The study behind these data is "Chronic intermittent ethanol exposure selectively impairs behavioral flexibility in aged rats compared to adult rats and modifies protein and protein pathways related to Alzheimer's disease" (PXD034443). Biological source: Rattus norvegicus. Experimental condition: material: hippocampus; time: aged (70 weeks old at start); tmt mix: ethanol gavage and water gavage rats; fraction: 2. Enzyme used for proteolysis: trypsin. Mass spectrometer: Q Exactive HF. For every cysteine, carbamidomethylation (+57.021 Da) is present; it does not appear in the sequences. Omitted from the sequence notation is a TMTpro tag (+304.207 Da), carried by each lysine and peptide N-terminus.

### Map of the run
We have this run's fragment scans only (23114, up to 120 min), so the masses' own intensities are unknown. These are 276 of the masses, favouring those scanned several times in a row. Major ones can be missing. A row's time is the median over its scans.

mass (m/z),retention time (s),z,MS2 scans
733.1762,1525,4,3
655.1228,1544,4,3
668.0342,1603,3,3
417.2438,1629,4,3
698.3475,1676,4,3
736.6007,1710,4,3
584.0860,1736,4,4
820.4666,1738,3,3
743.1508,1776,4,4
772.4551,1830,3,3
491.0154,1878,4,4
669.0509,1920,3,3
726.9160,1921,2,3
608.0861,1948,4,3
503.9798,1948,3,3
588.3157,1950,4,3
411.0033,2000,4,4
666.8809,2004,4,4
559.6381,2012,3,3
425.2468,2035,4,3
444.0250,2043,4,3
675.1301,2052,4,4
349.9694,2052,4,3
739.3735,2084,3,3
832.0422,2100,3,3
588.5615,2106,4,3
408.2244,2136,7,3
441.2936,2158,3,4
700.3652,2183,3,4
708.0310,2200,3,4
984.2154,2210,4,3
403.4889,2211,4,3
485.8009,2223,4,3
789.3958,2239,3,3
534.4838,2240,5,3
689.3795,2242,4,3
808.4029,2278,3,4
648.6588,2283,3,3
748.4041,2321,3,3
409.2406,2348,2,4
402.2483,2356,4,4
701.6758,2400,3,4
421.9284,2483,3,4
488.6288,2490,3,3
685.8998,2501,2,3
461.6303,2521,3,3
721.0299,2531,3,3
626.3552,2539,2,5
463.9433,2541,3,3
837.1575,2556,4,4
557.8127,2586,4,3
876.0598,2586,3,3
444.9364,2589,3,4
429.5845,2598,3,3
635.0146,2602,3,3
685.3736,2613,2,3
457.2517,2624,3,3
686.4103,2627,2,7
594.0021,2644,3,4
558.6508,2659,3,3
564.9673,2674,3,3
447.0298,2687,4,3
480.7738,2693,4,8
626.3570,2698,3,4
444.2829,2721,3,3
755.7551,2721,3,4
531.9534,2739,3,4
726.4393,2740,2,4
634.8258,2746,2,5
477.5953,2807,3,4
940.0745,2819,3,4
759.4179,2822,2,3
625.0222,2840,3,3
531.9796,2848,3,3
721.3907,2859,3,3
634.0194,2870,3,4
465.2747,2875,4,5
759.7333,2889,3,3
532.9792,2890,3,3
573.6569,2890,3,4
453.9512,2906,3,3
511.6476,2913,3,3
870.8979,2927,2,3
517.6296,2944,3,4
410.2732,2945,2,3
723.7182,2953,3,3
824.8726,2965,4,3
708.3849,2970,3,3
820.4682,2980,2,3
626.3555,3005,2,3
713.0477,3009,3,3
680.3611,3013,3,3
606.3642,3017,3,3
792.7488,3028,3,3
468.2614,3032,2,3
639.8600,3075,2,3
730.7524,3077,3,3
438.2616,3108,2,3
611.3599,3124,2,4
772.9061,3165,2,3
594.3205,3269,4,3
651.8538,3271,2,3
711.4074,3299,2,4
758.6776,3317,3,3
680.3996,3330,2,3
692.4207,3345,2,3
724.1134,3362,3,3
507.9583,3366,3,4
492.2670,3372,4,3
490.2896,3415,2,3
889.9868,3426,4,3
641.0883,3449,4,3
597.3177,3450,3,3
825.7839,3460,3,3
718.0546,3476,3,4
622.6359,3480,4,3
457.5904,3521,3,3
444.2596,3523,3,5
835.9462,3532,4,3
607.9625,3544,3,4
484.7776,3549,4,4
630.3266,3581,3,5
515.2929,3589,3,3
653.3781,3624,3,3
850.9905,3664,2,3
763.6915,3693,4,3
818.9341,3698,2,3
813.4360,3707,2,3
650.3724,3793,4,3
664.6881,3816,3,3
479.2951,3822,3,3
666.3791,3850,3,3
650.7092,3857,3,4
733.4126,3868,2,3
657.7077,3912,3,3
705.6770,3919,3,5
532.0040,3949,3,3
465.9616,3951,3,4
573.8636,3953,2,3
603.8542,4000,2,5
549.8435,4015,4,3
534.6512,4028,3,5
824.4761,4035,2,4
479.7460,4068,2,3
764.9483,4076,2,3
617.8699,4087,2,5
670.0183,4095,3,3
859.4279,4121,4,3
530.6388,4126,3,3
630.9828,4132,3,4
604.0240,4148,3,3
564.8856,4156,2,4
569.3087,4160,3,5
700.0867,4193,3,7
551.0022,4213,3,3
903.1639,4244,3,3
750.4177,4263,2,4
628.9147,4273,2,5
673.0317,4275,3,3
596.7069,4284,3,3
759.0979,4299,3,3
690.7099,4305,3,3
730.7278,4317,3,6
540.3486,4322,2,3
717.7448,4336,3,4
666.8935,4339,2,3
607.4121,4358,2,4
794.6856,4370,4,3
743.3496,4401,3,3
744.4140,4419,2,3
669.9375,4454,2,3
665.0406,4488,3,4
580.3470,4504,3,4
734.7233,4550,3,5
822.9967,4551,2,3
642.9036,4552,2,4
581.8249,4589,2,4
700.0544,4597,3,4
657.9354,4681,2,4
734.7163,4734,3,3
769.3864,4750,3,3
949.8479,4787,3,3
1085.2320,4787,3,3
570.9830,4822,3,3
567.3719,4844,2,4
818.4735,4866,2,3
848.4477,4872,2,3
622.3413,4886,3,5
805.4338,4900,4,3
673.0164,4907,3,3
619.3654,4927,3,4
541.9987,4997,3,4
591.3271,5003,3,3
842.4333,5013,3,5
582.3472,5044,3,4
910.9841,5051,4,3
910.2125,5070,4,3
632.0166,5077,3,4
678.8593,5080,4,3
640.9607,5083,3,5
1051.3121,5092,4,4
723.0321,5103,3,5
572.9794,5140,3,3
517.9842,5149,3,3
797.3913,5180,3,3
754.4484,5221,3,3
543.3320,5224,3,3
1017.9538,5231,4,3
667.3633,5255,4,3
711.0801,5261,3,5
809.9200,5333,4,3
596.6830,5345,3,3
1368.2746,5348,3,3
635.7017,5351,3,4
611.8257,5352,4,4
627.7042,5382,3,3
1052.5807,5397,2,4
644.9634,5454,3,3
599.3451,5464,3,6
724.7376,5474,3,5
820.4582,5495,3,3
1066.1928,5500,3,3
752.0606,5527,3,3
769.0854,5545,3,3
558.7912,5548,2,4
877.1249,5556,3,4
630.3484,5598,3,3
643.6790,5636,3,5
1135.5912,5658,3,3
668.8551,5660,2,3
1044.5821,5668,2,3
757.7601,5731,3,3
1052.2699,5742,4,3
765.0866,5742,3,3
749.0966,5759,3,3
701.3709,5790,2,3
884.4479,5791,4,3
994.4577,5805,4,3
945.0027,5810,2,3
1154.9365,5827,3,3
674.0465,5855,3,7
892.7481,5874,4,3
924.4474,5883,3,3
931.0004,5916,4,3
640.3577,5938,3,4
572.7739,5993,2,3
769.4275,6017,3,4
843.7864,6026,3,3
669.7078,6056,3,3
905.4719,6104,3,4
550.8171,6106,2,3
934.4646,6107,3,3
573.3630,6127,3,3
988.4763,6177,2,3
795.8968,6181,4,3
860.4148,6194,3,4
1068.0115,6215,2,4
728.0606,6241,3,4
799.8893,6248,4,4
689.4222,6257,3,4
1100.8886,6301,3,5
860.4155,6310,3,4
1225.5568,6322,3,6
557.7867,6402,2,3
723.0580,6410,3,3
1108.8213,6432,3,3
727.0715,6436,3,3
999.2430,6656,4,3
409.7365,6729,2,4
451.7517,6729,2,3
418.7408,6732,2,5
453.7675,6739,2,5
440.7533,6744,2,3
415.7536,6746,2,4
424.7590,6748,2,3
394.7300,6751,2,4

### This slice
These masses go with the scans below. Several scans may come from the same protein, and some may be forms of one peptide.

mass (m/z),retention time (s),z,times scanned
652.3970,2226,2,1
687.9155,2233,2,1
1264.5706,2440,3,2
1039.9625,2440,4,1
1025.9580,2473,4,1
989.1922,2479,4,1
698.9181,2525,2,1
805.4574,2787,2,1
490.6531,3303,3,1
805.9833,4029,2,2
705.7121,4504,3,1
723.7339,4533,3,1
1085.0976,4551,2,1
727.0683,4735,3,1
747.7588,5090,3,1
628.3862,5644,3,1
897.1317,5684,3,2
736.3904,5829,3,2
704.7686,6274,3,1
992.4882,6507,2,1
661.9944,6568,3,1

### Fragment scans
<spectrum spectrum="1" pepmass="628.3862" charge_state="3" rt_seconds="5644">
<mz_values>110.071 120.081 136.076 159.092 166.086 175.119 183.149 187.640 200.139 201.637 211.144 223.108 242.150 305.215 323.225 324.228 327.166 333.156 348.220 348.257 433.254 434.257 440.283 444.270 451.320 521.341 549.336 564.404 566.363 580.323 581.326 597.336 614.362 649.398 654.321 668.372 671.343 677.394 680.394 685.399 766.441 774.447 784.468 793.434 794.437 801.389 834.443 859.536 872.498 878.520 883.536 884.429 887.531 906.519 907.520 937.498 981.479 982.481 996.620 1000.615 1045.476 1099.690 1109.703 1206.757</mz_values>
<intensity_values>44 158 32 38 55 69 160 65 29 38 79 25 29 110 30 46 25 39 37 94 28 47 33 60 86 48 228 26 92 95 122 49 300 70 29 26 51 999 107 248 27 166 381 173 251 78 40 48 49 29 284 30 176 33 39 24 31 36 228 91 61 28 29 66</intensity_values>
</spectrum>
Leading candidate: PFQPLLVVAPTQLR [confident]
Annotation: 677.394 is b3 | 784.468 is y7 | 614.362 is y5 | 883.536 is y8 | 685.399 is y6 | 549.336 is b2 | 996.620 is y9 | 887.531 is b5 | 774.447 is b4 | 183.149 is int(PL-CO) | 120.081 is F immonium | 305.215 is tag ion | 1000.615 is b6 | 211.144 is int(PL) | 649.398 is a3 | 175.119 is y1 | 1206.757 is y11 | 597.336 is y5-NH3 | 859.536 is a5 | 521.341 is a2 | 324.228 is int(PLL) | 1109.703 is y10 | 242.150 is int(QL) | 1099.690 is b7 | 668.372 is y6-NH3 | 327.166 is int(PTQ)

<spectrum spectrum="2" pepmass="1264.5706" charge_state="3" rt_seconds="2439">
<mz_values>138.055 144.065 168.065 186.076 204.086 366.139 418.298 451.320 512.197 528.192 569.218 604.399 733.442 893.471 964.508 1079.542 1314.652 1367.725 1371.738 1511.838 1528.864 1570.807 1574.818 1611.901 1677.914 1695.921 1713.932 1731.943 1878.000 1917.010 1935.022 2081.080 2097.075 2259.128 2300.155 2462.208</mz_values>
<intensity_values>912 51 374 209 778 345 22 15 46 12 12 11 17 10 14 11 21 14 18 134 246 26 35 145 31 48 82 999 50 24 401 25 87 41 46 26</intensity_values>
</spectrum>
Leading candidate: LSVECANK plus an N-glycan near 2263 Da; its composition is open [probable]
Annotation: 1731.943 is Y1 | 138.055 is ox HexNAc fragment | 204.086 is ox HexNAc | 1935.022 is Y2 | 168.065 is ox HexNAc-2H2O | 366.139 is ox HexHexNAc | 1528.864 is Y0 | 186.076 is ox HexNAc-H2O | 2097.075 is Y3 | 144.065 is ox HexNAc fragment | 1878.000 is Y1+Fuc | 512.197 is ox HexHexNAcFuc | 2259.128 is Y4 | 2081.080 is Y2+Fuc | 418.298 is b1 | 733.442 is b4 | 451.320 is y1 | 964.508 is b6 | 528.192 is ox Hex2HexNAc | 604.399 is b3 | 893.471 is b5

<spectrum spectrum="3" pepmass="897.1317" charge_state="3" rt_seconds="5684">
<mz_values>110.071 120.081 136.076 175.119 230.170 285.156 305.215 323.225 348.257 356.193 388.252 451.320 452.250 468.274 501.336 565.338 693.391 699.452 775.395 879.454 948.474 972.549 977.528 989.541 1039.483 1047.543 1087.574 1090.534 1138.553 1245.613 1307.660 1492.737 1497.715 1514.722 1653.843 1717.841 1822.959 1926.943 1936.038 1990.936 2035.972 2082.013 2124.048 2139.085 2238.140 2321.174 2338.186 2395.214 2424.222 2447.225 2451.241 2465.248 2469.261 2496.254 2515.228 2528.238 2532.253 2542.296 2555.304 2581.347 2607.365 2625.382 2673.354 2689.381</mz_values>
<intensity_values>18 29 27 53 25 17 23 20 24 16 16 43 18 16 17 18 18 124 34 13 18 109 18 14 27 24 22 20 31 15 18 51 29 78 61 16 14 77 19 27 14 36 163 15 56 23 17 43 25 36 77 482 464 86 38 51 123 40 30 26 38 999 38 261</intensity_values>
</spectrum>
Leading candidate: M(+15.99)LPTIIADNAGYDSADLVAQLR with a sodium ion in place of a proton (+21.982 Da) (unlocalised) [possible]
Annotation: 2689.381 is precursor | 699.452 is y6 | 972.549 is y9 | 1926.943 is y18 | 1653.843 is b13-CH4SO | 2238.140 is y21 | 175.119 is y1 | 1492.737 is y14 | 1990.936 is b16 | 136.076 is Y immonium | 305.215 is tag ion | 1087.574 is y10 | 1307.660 is y12 | 452.250 is b1 | 565.338 is b2 | 2338.186 is b20-CH4SO | 501.336 is b2-CH4SO | 1717.841 is b13 | 2139.085 is b18-CH4SO

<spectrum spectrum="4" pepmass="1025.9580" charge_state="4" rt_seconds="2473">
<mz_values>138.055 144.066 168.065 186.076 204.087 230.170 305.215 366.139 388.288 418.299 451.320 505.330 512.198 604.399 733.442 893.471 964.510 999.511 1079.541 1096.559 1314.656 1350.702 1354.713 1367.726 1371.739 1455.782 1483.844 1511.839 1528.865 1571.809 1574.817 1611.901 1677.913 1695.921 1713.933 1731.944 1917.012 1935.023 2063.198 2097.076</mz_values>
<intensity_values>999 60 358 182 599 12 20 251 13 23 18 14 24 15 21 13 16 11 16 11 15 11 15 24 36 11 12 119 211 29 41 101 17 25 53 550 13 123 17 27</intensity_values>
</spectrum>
Leading candidate: LSVECANK, glycosylated (about 2571 Da of glycan, composition uncertain), taking the precursor as the M+1 isotope peak [probable]
Annotation: 138.055 is ox HexNAc fragment | 204.087 is ox HexNAc | 1731.944 is Y1 | 168.065 is ox HexNAc-2H2O | 366.139 is ox HexHexNAc | 1528.865 is Y0 | 186.076 is ox HexNAc-H2O | 1935.023 is Y2 | 144.066 is ox HexNAc fragment | 2097.076 is Y3 | 512.198 is ox HexHexNAcFuc | 418.299 is b1 | 733.442 is b4 | 305.215 is tag ion | 451.320 is y1 | 964.510 is b6 | 604.399 is b3 | 505.330 is b2 | 893.471 is b5

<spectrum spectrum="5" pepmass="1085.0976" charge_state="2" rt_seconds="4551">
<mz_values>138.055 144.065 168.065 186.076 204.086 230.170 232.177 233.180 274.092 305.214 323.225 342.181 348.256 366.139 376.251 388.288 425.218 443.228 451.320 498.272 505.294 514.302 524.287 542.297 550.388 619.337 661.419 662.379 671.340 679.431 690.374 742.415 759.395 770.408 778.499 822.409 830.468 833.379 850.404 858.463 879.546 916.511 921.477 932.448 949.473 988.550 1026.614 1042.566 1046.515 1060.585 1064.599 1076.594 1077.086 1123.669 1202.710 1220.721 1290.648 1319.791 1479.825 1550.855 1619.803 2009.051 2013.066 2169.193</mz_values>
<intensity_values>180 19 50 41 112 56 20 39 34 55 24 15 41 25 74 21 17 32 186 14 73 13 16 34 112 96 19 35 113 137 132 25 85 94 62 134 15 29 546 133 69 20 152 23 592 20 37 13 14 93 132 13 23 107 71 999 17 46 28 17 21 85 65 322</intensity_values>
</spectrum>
Leading candidate: AENACVPPFTVEVK [confident]
Annotation: 1220.721 is y8 | 949.473 is b6 | 850.404 is b5 | 2169.193 is precursor | 451.320 is y1 | 921.477 is a6 | 679.431 is y3 | 822.409 is a5 | 690.374 is b4 | 671.340 is int(PPFTVE) | 550.388 is y2 | 1123.669 is y7 | 619.337 is b3 | 376.251 is b1 | 505.294 is b2 | 1202.710 is y8-H2O | 879.546 is y5 | 778.499 is y4 | 305.214 is tag ion | 1319.791 is y9 | 348.256 is a1 | 1026.614 is y6 | 662.379 is a4 | 542.297 is int(PPFTV) | 443.228 is int(PPFT) | 833.379 is b5-NH3 | 1479.825 is y10 | 932.448 is b6-NH3 | 1619.803 is b12 | 661.419 is y3-H2O | 1550.855 is y11 | 1290.648 is b9 | 342.181 is int(PPF)

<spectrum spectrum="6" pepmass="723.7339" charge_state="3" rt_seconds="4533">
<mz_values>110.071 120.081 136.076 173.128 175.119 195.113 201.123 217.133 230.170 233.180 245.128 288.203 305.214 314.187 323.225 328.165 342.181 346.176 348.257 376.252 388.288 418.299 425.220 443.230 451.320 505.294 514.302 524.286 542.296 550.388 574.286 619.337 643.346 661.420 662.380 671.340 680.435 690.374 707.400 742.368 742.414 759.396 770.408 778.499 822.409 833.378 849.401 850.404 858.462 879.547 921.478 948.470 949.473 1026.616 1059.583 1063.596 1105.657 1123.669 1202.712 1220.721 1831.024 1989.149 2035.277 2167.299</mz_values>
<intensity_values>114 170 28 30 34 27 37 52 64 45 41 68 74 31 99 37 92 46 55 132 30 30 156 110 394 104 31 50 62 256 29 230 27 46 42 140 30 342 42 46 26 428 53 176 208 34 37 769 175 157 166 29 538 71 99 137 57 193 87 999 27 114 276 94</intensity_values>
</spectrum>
Same neutral mass as scan 5, at another charge and at about the same time. The peaks in common include scan 5's b6, y1, y2, y4, y5, y6, y7 and y8.
Leading candidate: AENACVPPFTVEVK [confident]
Annotation: 1220.721 is y8 | 850.404 is b5 | 949.473 is b6 | 451.320 is y1 | 690.374 is b4 | 550.388 is y2 | 619.337 is b3 | 822.409 is a5 | 1123.669 is y7 | 778.499 is y4 | 120.081 is F immonium | 921.478 is a6 | 879.547 is y5 | 671.340 is int(PPFTVE) | 376.252 is b1 | 443.230 is int(PPFT) | 505.294 is b2 | 342.181 is int(PPF) | 1202.712 is y8-H2O | 305.214 is tag ion | 1026.616 is y6 | 542.296 is int(PPFTV) | 1105.657 is y7-H2O | 348.257 is a1 | 217.133 is int(PF-CO) | 346.176 is int(PFT) | 661.420 is y3-H2O | 662.380 is a4 | 245.128 is int(PF) | 201.123 is int(TV) | 328.165 is int(PFT-H2O) | 833.378 is b5-NH3 | 173.128 is int(TV-CO) | 574.286 is int(PFTVE) | 195.113 is int(PP)

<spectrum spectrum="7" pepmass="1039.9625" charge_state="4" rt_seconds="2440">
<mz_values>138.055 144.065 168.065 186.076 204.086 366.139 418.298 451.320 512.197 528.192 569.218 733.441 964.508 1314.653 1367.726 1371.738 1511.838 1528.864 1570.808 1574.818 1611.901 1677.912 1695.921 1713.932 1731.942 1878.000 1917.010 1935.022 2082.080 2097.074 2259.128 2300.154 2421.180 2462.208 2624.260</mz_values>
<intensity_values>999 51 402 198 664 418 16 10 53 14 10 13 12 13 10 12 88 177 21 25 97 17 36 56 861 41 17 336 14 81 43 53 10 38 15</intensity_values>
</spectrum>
Leading candidate: LSVECANK carrying about 2628 Da of N-glycan of unsettled composition [probable]
Annotation: 138.055 is ox HexNAc fragment | 1731.942 is Y1 | 204.086 is ox HexNAc | 366.139 is ox HexHexNAc | 168.065 is ox HexNAc-2H2O | 1935.022 is Y2 | 186.076 is ox HexNAc-H2O | 1528.864 is Y0 | 2097.074 is Y3 | 512.197 is ox HexHexNAcFuc | 144.065 is ox HexNAc fragment | 2259.128 is Y4 | 1878.000 is Y1+Fuc | 418.298 is b1 | 528.192 is ox Hex2HexNAc | 733.441 is b4 | 964.508 is b6 | 2421.180 is Y5 | 451.320 is y1

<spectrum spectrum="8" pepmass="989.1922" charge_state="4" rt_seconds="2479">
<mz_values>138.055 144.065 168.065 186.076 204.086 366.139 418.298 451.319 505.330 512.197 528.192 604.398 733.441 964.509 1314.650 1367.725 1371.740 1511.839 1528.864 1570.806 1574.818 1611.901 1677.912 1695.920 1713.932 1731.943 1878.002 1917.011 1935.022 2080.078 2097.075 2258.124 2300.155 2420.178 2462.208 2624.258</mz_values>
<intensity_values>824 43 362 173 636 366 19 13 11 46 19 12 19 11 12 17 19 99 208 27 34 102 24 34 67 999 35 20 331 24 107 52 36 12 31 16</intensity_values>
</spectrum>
Leading candidate: LSVECANK plus an N-glycan near 2425 Da; its composition is open [probable]
Annotation: 1731.943 is Y1 | 138.055 is ox HexNAc fragment | 204.086 is ox HexNAc | 366.139 is ox HexHexNAc | 168.065 is ox HexNAc-2H2O | 1935.022 is Y2 | 1528.864 is Y0 | 186.076 is ox HexNAc-H2O | 2097.075 is Y3 | 512.197 is ox HexHexNAcFuc | 144.065 is ox HexNAc fragment | 1878.002 is Y1+Fuc | 733.441 is b4 | 528.192 is ox Hex2HexNAc | 418.298 is b1 | 451.319 is y1 | 604.398 is b3 | 505.330 is b2 | 964.509 is b6

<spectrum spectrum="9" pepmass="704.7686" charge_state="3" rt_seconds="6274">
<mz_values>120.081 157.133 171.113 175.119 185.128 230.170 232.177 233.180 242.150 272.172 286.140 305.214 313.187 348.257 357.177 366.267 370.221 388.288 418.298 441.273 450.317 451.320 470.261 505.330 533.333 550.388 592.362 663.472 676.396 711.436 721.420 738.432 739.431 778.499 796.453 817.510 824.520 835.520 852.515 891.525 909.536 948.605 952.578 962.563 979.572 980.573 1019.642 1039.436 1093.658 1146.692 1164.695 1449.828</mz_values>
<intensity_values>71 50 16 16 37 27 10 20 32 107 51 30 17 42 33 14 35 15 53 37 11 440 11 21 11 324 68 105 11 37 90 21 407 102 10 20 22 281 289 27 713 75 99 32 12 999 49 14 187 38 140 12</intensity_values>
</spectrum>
Leading candidate: LSSFIGAIAIGDLVK [confident]
Annotation: 980.573 is b7 | 909.536 is b6 | 451.320 is y1 | 739.431 is b4 | 550.388 is y2 | 852.515 is b5 | 835.520 is y5 | 1093.658 is b8 | 1164.695 is b9 | 663.472 is y3 | 778.499 is y4 | 952.578 is a7 | 721.420 is b4-H2O | 948.605 is y6 | 120.081 is F immonium | 592.362 is b3 | 418.298 is b1 | 286.140 is int(IGD) | 157.133 is int(AI-CO) | 1019.642 is y7 | 1146.692 is b9-H2O | 711.436 is a4 | 185.128 is int(AI) | 357.177 is int(AIGD) | 242.150 is int(IGA) | 962.563 is b7-H2O | 305.214 is tag ion | 891.525 is b6-H2O | 824.520 is a5 | 505.330 is b2 | 817.510 is y5-H2O | 313.187 is int(GAIA) | 171.113 is int(IG) | 1449.828 is b12

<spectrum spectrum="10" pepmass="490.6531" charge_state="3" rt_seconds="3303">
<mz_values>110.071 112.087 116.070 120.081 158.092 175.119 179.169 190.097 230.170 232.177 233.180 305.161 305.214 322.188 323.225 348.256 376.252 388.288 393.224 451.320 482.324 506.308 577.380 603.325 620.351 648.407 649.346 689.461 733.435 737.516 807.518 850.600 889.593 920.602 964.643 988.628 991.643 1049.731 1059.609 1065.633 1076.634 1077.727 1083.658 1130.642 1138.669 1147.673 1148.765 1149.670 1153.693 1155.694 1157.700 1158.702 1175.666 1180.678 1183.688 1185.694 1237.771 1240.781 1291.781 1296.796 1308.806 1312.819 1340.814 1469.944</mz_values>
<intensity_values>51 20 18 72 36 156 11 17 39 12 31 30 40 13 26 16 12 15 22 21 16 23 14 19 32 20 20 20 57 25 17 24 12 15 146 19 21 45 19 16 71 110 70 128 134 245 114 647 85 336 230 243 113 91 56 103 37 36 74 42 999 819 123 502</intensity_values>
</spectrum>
Leading candidate: KLNLAFR [probable]
Annotation: 1469.944 is precursor | 175.119 is y1 | 964.643 is b3 | 1148.765 is b5 | 1077.727 is b4 | 120.081 is F immonium | 733.435 is y6 | 1049.731 is a4 | 305.214 is tag ion | 158.092 is y1-NH3 | 620.351 is y5 | 305.161 is y2-NH3 | 737.516 is b1 | 850.600 is b2 | 506.308 is y4 | 393.224 is y3 | 112.087 is R-NH3 immonium | 603.325 is y5-NH3 | 322.188 is y2

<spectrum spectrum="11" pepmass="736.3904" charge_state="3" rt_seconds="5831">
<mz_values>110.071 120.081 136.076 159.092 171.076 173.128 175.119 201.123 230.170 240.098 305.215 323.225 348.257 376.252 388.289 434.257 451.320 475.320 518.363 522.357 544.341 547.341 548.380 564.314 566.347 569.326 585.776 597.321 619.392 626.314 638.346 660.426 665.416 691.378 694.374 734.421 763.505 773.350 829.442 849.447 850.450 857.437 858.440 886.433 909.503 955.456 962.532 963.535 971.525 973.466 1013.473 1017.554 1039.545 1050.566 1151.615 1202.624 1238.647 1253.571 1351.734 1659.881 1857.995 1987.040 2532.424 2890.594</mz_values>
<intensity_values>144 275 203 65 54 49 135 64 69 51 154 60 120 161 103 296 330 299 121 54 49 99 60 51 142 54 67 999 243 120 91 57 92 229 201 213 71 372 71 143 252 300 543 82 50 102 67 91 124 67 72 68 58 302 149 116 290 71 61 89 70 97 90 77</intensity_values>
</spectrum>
Leading candidate: EYPYLSTSLDDAFLLR [confident]
Annotation: 597.321 is b2 | 857.437 is b4 | 434.257 is b1 | 120.081 is F immonium | 619.392 is y5 | 734.421 is y6 | 136.076 is Y immonium | 694.374 is b3 | 305.215 is tag ion | 849.447 is y7 | 175.119 is y1 | 829.442 is a4 | 962.532 is y8 | 1039.545 is b6-H2O | 569.326 is a2

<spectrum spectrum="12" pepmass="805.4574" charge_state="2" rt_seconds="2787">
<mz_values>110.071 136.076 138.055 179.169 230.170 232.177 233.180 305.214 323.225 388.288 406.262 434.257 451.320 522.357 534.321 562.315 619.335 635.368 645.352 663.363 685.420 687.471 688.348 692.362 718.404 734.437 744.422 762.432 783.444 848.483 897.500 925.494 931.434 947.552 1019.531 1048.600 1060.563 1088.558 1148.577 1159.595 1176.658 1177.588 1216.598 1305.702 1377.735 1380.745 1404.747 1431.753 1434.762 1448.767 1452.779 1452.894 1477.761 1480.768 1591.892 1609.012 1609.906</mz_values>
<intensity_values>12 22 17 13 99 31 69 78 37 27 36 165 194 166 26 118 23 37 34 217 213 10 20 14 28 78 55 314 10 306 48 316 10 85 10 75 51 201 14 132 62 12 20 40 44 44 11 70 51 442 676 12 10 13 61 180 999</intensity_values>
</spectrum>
Leading candidate: EQTVYYAK [confident]
Annotation: 1609.906 is precursor | 925.494 is b5 | 762.432 is b4 | 848.483 is y4 | 663.363 is b3 | 685.420 is y3 | 1088.558 is b6 | 451.320 is y1 | 522.357 is y2 | 434.257 is b1 | 1159.595 is b7 | 562.315 is b2 | 947.552 is y5 | 305.214 is tag ion | 734.437 is a4 | 1048.600 is y6 | 1176.658 is y7 | 744.422 is b4-H2O | 1060.563 is a6 | 897.500 is a5 | 635.368 is a3 | 406.262 is a1 | 645.352 is b3-H2O | 534.321 is a2 | 136.076 is Y immonium

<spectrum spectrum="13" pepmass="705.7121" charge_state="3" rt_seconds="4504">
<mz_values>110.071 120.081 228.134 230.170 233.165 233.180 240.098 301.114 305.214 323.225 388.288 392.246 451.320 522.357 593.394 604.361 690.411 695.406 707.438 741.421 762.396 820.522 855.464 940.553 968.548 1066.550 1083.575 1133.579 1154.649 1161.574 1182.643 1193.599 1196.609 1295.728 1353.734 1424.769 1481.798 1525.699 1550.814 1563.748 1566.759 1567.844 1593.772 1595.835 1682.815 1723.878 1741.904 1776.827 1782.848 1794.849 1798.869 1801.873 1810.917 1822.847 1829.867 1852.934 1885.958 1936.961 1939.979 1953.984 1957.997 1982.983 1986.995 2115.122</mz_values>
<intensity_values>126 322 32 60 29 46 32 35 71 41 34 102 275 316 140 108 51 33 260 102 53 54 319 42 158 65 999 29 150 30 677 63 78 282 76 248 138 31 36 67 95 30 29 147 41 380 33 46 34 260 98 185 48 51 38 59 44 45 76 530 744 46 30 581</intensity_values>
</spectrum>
Leading candidate: not identified

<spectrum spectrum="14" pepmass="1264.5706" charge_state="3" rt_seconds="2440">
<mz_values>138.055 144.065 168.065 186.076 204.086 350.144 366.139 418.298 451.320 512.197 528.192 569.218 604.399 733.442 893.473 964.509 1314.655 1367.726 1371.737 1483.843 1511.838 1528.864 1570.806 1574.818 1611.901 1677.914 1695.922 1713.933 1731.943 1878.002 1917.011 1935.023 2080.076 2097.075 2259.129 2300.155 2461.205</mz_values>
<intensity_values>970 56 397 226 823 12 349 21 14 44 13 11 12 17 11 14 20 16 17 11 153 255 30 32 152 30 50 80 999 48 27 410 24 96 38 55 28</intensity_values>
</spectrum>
Leading candidate: LSVECANK plus an N-glycan near 2263 Da; its composition is open [probable]
Annotation: 1731.943 is Y1 | 138.055 is ox HexNAc fragment | 204.086 is ox HexNAc | 1935.023 is Y2 | 168.065 is ox HexNAc-2H2O | 366.139 is ox HexHexNAc | 1528.864 is Y0 | 186.076 is ox HexNAc-H2O | 2097.075 is Y3 | 144.065 is ox HexNAc fragment | 1878.002 is Y1+Fuc | 512.197 is ox HexHexNAcFuc | 2259.129 is Y4 | 418.298 is b1 | 733.442 is b4 | 964.509 is b6 | 451.320 is y1 | 528.192 is ox Hex2HexNAc | 604.399 is b3 | 893.473 is b5

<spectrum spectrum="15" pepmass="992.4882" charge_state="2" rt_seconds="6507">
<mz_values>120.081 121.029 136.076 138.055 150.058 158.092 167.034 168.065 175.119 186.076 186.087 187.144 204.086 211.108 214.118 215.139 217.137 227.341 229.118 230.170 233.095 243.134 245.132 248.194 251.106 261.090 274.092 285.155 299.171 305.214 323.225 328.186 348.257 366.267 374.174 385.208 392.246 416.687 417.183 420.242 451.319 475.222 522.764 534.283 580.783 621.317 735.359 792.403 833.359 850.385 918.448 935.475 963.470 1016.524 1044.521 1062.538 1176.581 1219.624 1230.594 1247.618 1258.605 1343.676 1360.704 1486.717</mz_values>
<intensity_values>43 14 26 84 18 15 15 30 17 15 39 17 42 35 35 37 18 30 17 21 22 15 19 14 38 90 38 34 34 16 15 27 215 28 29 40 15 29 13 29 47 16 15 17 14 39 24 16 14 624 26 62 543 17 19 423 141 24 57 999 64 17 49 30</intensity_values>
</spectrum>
Leading candidate: N(+0.98)NSNDIVNAIMELTM [probable] / NN(+0.98)SNDIVNAIMELTM [unlikely]
The doubt is over which residue is modified.
Annotation, assuming the first: 1247.618 is b9 | 850.385 is b5 | 963.470 is b6 | 1062.538 is b7 | 1176.581 is b8 | 261.090 is int(ME) | 935.475 is a6 | 1230.594 is b9-NH3 | 1360.704 is b10 | 186.087 is int(NA) | 621.317 is b3 | 251.106 is y2 | 215.139 is int(LT) | 214.118 is int(VN) | 285.155 is int(VNA) | 299.171 is int(NAI) | 374.174 is int(IME) | 420.242 is b1 | 328.186 is int(DIV) | 735.359 is b4 | 1219.624 is a9 | 233.095 is y2-H2O | 1044.521 is b7-H2O | 245.132 is int(IM) | 150.058 is y1 | 217.137 is int(IM-CO) | 1343.676 is b10-NH3 | 187.144 is int(LT-CO) | 534.283 is b2 | 229.118 is int(DI) | 305.214 is tag ion | 475.222 is y4-H2O | 158.092 is int(NA-CO) | 243.134 is int(EL) | 392.246 is a1 | 833.359 is b5-NH3

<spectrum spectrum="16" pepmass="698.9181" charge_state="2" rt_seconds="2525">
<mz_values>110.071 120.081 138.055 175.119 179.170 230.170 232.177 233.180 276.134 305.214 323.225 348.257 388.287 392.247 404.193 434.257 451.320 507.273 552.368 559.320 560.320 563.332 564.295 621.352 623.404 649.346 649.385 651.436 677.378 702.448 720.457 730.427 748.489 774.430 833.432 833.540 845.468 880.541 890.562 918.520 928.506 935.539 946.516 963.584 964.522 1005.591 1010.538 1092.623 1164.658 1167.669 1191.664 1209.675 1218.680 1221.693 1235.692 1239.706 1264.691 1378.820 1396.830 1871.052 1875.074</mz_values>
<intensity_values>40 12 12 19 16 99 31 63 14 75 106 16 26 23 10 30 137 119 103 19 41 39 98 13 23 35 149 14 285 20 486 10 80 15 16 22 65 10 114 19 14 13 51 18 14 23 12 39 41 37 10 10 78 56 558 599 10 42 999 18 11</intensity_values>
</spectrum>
Leading candidate: EGGTPSLK [probable]
Annotation: 1396.830 is precursor | 451.320 is y1 | 748.489 is y4 | 305.214 is tag ion | 946.516 is b7 | 649.346 is b4 | 434.257 is b1 | 918.520 is a7 | 963.584 is y7 | 833.432 is b6 | 928.506 is b7-H2O | 651.436 is y3 | 621.352 is a4

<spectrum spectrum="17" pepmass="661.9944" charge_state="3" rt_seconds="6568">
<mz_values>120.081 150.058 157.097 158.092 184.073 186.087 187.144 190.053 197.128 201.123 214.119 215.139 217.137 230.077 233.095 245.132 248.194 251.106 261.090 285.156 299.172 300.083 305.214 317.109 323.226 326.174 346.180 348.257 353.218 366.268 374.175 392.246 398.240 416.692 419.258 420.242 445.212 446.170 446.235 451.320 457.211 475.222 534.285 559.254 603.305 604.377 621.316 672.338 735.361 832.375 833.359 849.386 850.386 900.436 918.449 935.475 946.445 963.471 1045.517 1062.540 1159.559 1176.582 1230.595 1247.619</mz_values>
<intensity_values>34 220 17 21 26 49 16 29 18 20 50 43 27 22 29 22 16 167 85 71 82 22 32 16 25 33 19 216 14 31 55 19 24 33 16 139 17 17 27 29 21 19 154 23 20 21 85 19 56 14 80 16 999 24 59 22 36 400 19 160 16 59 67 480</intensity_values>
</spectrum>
Same neutral mass as scan 15, at another charge. A modification may sit on another residue here, which would move the fragments between the two sites. Shared peaks include scan 15's b4, b5, b6, b7, b8, b9, y1 and y2.
Leading candidate: NN(+0.98)SNDIVNAIMELTM [possible] / N(+0.98)NSNDIVNAIMELTM [possible]
The doubt is over which residue is modified.
Annotation, assuming the first: 850.386 is b5 | 1247.619 is b9 | 963.471 is b6 | 150.058 is y1 | 251.106 is y2 | 1062.540 is b7 | 534.285 is b2 | 621.316 is b3 | 261.090 is int(ME) | 299.172 is int(NAI) | 833.359 is b5-NH3 | 285.156 is int(VNA) | 1230.595 is b9-NH3 | 1176.582 is b8 | 735.361 is b4 | 374.175 is int(IME) | 214.119 is int(VN) | 186.087 is int(NA) | 215.139 is int(LT) | 946.445 is b6-NH3 | 305.214 is tag ion | 233.095 is y2-H2O | 217.137 is int(IM-CO) | 398.240 is int(IVNA) | 230.077 is int(ND) | 245.132 is int(IM) | 935.475 is a6 | 158.092 is int(NA-CO) | 603.305 is b3-H2O | 346.180 is y3-H2O | 1045.517 is b7-NH3 | 475.222 is y4-H2O | 197.128 is int(LT-H2O) | 445.212 is int(AIME) | 187.144 is int(LT-CO) | 1159.559 is b8-NH3 | 419.258 is b1 | 317.109 is int(N(+0.98)SN) | 832.375 is b5-H2O

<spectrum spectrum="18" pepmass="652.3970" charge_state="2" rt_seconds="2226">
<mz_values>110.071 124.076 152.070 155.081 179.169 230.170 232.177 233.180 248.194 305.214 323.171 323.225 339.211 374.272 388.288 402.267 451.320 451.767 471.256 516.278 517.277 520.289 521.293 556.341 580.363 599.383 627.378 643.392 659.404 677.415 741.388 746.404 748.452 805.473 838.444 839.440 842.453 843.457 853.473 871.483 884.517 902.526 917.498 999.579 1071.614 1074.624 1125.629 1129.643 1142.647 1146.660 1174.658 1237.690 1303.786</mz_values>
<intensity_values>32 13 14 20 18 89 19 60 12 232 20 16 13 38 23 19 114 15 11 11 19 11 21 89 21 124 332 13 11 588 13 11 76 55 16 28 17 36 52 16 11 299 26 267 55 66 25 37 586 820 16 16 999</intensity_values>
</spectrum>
Leading candidate: PPGAPEK [confident]
Annotation: 1303.786 is precursor | 677.415 is y3 | 627.378 is b4 | 902.526 is y6 | 305.214 is tag ion | 599.383 is a4 | 451.320 is y1 | 556.341 is b3 | 748.452 is y4 | 805.473 is y5 | 853.473 is b6 | 374.272 is a1 | 580.363 is y2 | 323.171 is int(PGAP) | 402.267 is b1 | 451.767 is y6(2+) | 643.392 is precursor-H2O(2+) | 884.517 is y6-H2O | 659.404 is y3-H2O

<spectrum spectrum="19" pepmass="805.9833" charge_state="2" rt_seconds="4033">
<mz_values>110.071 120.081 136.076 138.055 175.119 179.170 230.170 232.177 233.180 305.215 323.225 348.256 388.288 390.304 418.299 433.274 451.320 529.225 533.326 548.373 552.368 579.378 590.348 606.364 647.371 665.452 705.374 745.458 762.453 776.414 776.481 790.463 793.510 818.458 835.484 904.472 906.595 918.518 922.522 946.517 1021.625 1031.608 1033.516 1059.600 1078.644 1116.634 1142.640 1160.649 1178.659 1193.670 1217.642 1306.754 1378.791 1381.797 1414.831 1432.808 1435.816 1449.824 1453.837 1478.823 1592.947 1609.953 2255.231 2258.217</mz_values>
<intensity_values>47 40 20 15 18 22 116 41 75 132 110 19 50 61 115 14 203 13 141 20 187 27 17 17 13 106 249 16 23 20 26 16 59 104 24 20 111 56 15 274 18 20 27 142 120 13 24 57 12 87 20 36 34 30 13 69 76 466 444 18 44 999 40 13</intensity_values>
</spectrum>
Leading candidate: IN(+0.98)GDLQITK [confident]
Annotation: 946.517 is b6 | 705.374 is b4 | 451.320 is y1 | 552.368 is y2 | 1059.600 is b7 | 533.326 is b2 | 305.215 is tag ion | 1078.644 is y7 | 418.299 is b1 | 906.595 is y5 | 665.452 is y3 | 818.458 is b5 | 1193.670 is y8 | 390.304 is a1 | 793.510 is y4 | 1160.649 is b8 | 918.518 is a6 | 776.481 is y4-NH3 | 1142.640 is b8-H2O | 1031.608 is a7 | 1021.625 is y6 | 590.348 is b3 | 790.463 is a5

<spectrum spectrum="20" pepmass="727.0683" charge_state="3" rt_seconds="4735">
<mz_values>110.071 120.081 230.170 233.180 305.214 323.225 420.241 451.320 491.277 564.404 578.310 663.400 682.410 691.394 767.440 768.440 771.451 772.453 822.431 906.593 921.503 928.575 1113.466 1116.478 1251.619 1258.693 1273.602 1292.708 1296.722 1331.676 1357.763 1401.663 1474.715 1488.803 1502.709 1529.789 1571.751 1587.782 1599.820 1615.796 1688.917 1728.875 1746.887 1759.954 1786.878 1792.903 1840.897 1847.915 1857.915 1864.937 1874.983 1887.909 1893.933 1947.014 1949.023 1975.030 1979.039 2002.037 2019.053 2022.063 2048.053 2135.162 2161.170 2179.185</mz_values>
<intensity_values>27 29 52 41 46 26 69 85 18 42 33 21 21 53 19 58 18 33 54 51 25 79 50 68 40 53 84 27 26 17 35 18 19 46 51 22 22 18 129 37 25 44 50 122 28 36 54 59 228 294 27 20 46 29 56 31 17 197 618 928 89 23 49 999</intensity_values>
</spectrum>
Leading candidate: DASLMVTNDGATILK with a sodium ion in place of a proton (+21.982 Da); the site is not settled [probable]
Annotation: 2179.185 is precursor | 1759.954 is y14 | 451.320 is y1 | 1273.602 is b9 | 420.241 is b1 | 822.431 is b5 | 1258.693 is y9 | 691.394 is b4 | 906.593 is y6 | 1502.709 is b12 | 1488.803 is y11 | 305.214 is tag ion | 1728.875 is b14 | 564.404 is y2 | 1615.796 is b13 | 1357.763 is y10 | 578.310 is b3 | 921.503 is b6 | 1688.917 is y13 | 663.400 is a4 | 1474.715 is a12 | 491.277 is b2 | 1401.663 is b11

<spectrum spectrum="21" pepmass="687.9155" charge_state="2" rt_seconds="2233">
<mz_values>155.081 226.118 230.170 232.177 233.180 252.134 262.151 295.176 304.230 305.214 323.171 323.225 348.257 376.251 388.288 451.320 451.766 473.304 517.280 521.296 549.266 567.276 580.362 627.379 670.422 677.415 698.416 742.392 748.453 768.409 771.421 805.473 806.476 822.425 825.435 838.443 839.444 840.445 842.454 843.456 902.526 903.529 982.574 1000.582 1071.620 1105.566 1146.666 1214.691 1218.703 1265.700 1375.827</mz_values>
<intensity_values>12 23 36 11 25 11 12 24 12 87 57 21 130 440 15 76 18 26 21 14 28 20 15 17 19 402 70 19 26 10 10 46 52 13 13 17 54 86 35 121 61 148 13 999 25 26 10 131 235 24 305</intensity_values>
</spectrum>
Compared with scan 18, this peptide measures about 71.04 Da heavier. Shared peaks include scan 18's y1, y2, y3, y4, y5, y6 and y6(2+). Shifted by that mass: that scan's b1 to 473.304 (b2 here), b3 to 627.379 (b4 here), b4 to 698.416 (b5 here).
Leading candidate: APPGAPEK [confident]
Annotation: 376.251 is b1 | 677.415 is y3 | 348.257 is a1 | 305.214 is tag ion | 451.320 is y1 | 698.416 is b5 | 902.526 is y6 | 323.171 is int(PPGA) | 805.473 is y5 | 549.266 is int(PPGAPE) | 748.453 is y4 | 473.304 is b2 | 226.118 is int(PGA) | 670.422 is a5 | 451.766 is y6(2+) | 627.379 is b4 | 580.362 is y2 | 252.134 is int(PPG)

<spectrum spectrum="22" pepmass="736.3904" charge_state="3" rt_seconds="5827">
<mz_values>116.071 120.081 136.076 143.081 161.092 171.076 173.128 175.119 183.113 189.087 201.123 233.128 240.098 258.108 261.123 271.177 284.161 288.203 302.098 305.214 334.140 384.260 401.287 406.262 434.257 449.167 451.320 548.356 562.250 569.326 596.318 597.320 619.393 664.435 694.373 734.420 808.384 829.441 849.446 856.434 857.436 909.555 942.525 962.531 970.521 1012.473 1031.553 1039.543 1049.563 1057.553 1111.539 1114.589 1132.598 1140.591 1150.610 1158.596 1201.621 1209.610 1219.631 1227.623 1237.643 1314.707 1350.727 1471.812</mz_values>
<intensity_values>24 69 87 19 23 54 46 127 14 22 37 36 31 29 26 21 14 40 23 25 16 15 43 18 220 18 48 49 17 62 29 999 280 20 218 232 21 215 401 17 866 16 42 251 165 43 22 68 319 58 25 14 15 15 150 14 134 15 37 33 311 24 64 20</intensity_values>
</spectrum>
Same precursor as scan 11 and at about the same time. The peaks in common include that scan's b2, b3, b4, y1, y5, y6, y7 and y8.
Leading candidate: EYPYLSTSLDDAFLLR [confident]
Annotation: 597.320 is b2 | 857.436 is b4 | 849.446 is y7 | 1049.563 is y9 | 1237.643 is y11 | 619.393 is y5 | 962.531 is y8 | 734.420 is y6 | 434.257 is b1 | 694.373 is b3 | 829.441 is a4 | 970.521 is b5 | 1150.610 is y10 | 175.119 is y1 | 136.076 is Y immonium | 120.081 is F immonium | 1039.543 is b6-H2O | 1350.727 is y12 | 569.326 is a2 | 1057.553 is b6 | 171.076 is int(ST-H2O) | 548.356 is y4 | 173.128 is int(LS-CO) | 401.287 is y3 | 942.525 is a5 | 288.203 is y2 | 201.123 is int(LS) | 1219.631 is y11-H2O | 233.128 is int(YP-CO) | 1227.623 is b8-H2O | 261.123 is int(YP) | 305.214 is tag ion | 161.092 is int(ST-CO) | 302.098 is int(DDA) | 1031.553 is y9-H2O | 189.087 is int(ST) | 271.177 is y2-NH3 | 449.167 is int(DDAF) | 406.262 is a1 | 334.140 is int(DAF) | 1140.591 is b7-H2O | 384.260 is y3-NH3 | 1132.598 is y10-H2O | 1158.596 is b7 | 183.113 is int(LS-H2O)

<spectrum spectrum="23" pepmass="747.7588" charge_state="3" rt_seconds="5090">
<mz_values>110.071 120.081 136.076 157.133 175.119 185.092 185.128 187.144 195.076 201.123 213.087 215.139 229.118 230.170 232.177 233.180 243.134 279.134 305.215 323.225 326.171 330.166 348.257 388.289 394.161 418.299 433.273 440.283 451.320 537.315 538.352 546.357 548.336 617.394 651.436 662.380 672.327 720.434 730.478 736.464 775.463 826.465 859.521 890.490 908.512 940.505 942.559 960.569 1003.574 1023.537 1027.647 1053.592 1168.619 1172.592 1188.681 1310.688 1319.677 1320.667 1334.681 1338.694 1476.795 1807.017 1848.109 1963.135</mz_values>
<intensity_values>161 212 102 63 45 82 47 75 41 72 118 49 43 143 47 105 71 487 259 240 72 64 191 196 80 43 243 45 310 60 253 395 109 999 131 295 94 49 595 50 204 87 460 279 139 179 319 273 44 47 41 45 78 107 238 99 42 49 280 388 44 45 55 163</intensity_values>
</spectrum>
Leading candidate: QLALETIDINKDPY [confident]
Annotation: 617.394 is b3 | 730.478 is b4 | 279.134 is y2 | 859.521 is b5 | 546.357 is b2 | 942.559 is b6-H2O | 662.380 is int(NKD) | 960.569 is b6 | 305.215 is tag ion | 433.273 is b1 | 1188.681 is b8 | 775.463 is int(DINK) | 940.505 is y5 | 1963.135 is b12 | 213.087 is int(DP) | 548.336 is int(KD) | 136.076 is Y immonium | 826.465 is y4 | 185.092 is int(DP-CO) | 394.161 is y3 | 1168.619 is y7 | 187.144 is int(TI-CO) | 201.123 is int(ID-CO) | 243.134 is int(LE) | 330.166 is int(TID) | 157.133 is int(LA-CO) | 1848.109 is b11 | 215.139 is int(TI) | 185.128 is int(LA) | 1053.592 is y6 | 229.118 is int(ID)

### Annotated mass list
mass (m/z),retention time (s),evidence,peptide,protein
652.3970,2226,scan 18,PPGAPEK,Syp
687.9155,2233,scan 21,APPGAPEK,Syp
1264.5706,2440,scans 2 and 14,"LSVECANK, glycosylated (about 2263 Da of glycan, composition uncertain)",Syp
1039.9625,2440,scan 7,"LSVECANK, glycosylated (about 2628 Da of glycan, composition uncertain)",Syp
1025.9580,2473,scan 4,"LSVECANK carrying about 2571 Da of N-glycan of unsettled composition, taking the precursor as the M+1 isotope peak",Syp
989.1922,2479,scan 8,"LSVECANK with an N-glycan of about 2425 Da, composition not settled",Syp
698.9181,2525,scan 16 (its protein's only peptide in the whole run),EGGTPSLK,Fam163a (rests on one peptide)
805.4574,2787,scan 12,EQTVYYAK,Pmpcb
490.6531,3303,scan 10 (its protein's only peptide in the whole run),KLNLAFR,Ythdc1 (rests on one peptide)
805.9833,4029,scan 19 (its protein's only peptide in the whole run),IN(+0.98)GDLQITK,Lgalsl (rests on one peptide)
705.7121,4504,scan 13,unlabelled,-
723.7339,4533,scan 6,AENACVPPFTVEVK,Gatm
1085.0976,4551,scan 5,AENACVPPFTVEVK,Gatm
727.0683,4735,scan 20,DASLMVTNDGATILK + a sodium ion in place of a proton (+21.982 Da) (site open),Cct2
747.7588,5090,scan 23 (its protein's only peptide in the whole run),QLALETIDINKDPY,Sf3a2 (rests on one peptide)
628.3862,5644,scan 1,PFQPLLVVAPTQLR,Elac2
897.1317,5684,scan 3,"M(+15.99)LPTIIADNAGYDSADLVAQLR, carrying a sodium ion in place of a proton (+21.982 Da) at an undetermined site (only a guess)","Cct2, if the peptide is right"
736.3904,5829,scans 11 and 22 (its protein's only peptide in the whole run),EYPYLSTSLDDAFLLR,Ttpal (rests on one peptide)
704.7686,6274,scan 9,LSSFIGAIAIGDLVK,Cct2
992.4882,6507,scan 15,N(+0.98)NSNDIVNAIMELTM (site uncertain),Naca
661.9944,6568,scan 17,NN(+0.98)SNDIVNAIMELTM (site uncertain),Naca

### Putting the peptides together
- Scans 2, 4, 7, 8, 14, 18 and 21: 3 peptides of Synaptophysin (Syp, P07825). These scans cover residues 47-54 and 230-237 of its 307 residues.
- Scans 9 and 20: 2 peptides of T-complex protein 1 subunit beta (Cct2, Q5XIM9). These scans cover residues 26-40 and 58-72 of its 535 residues. Scan 3 may belong here too.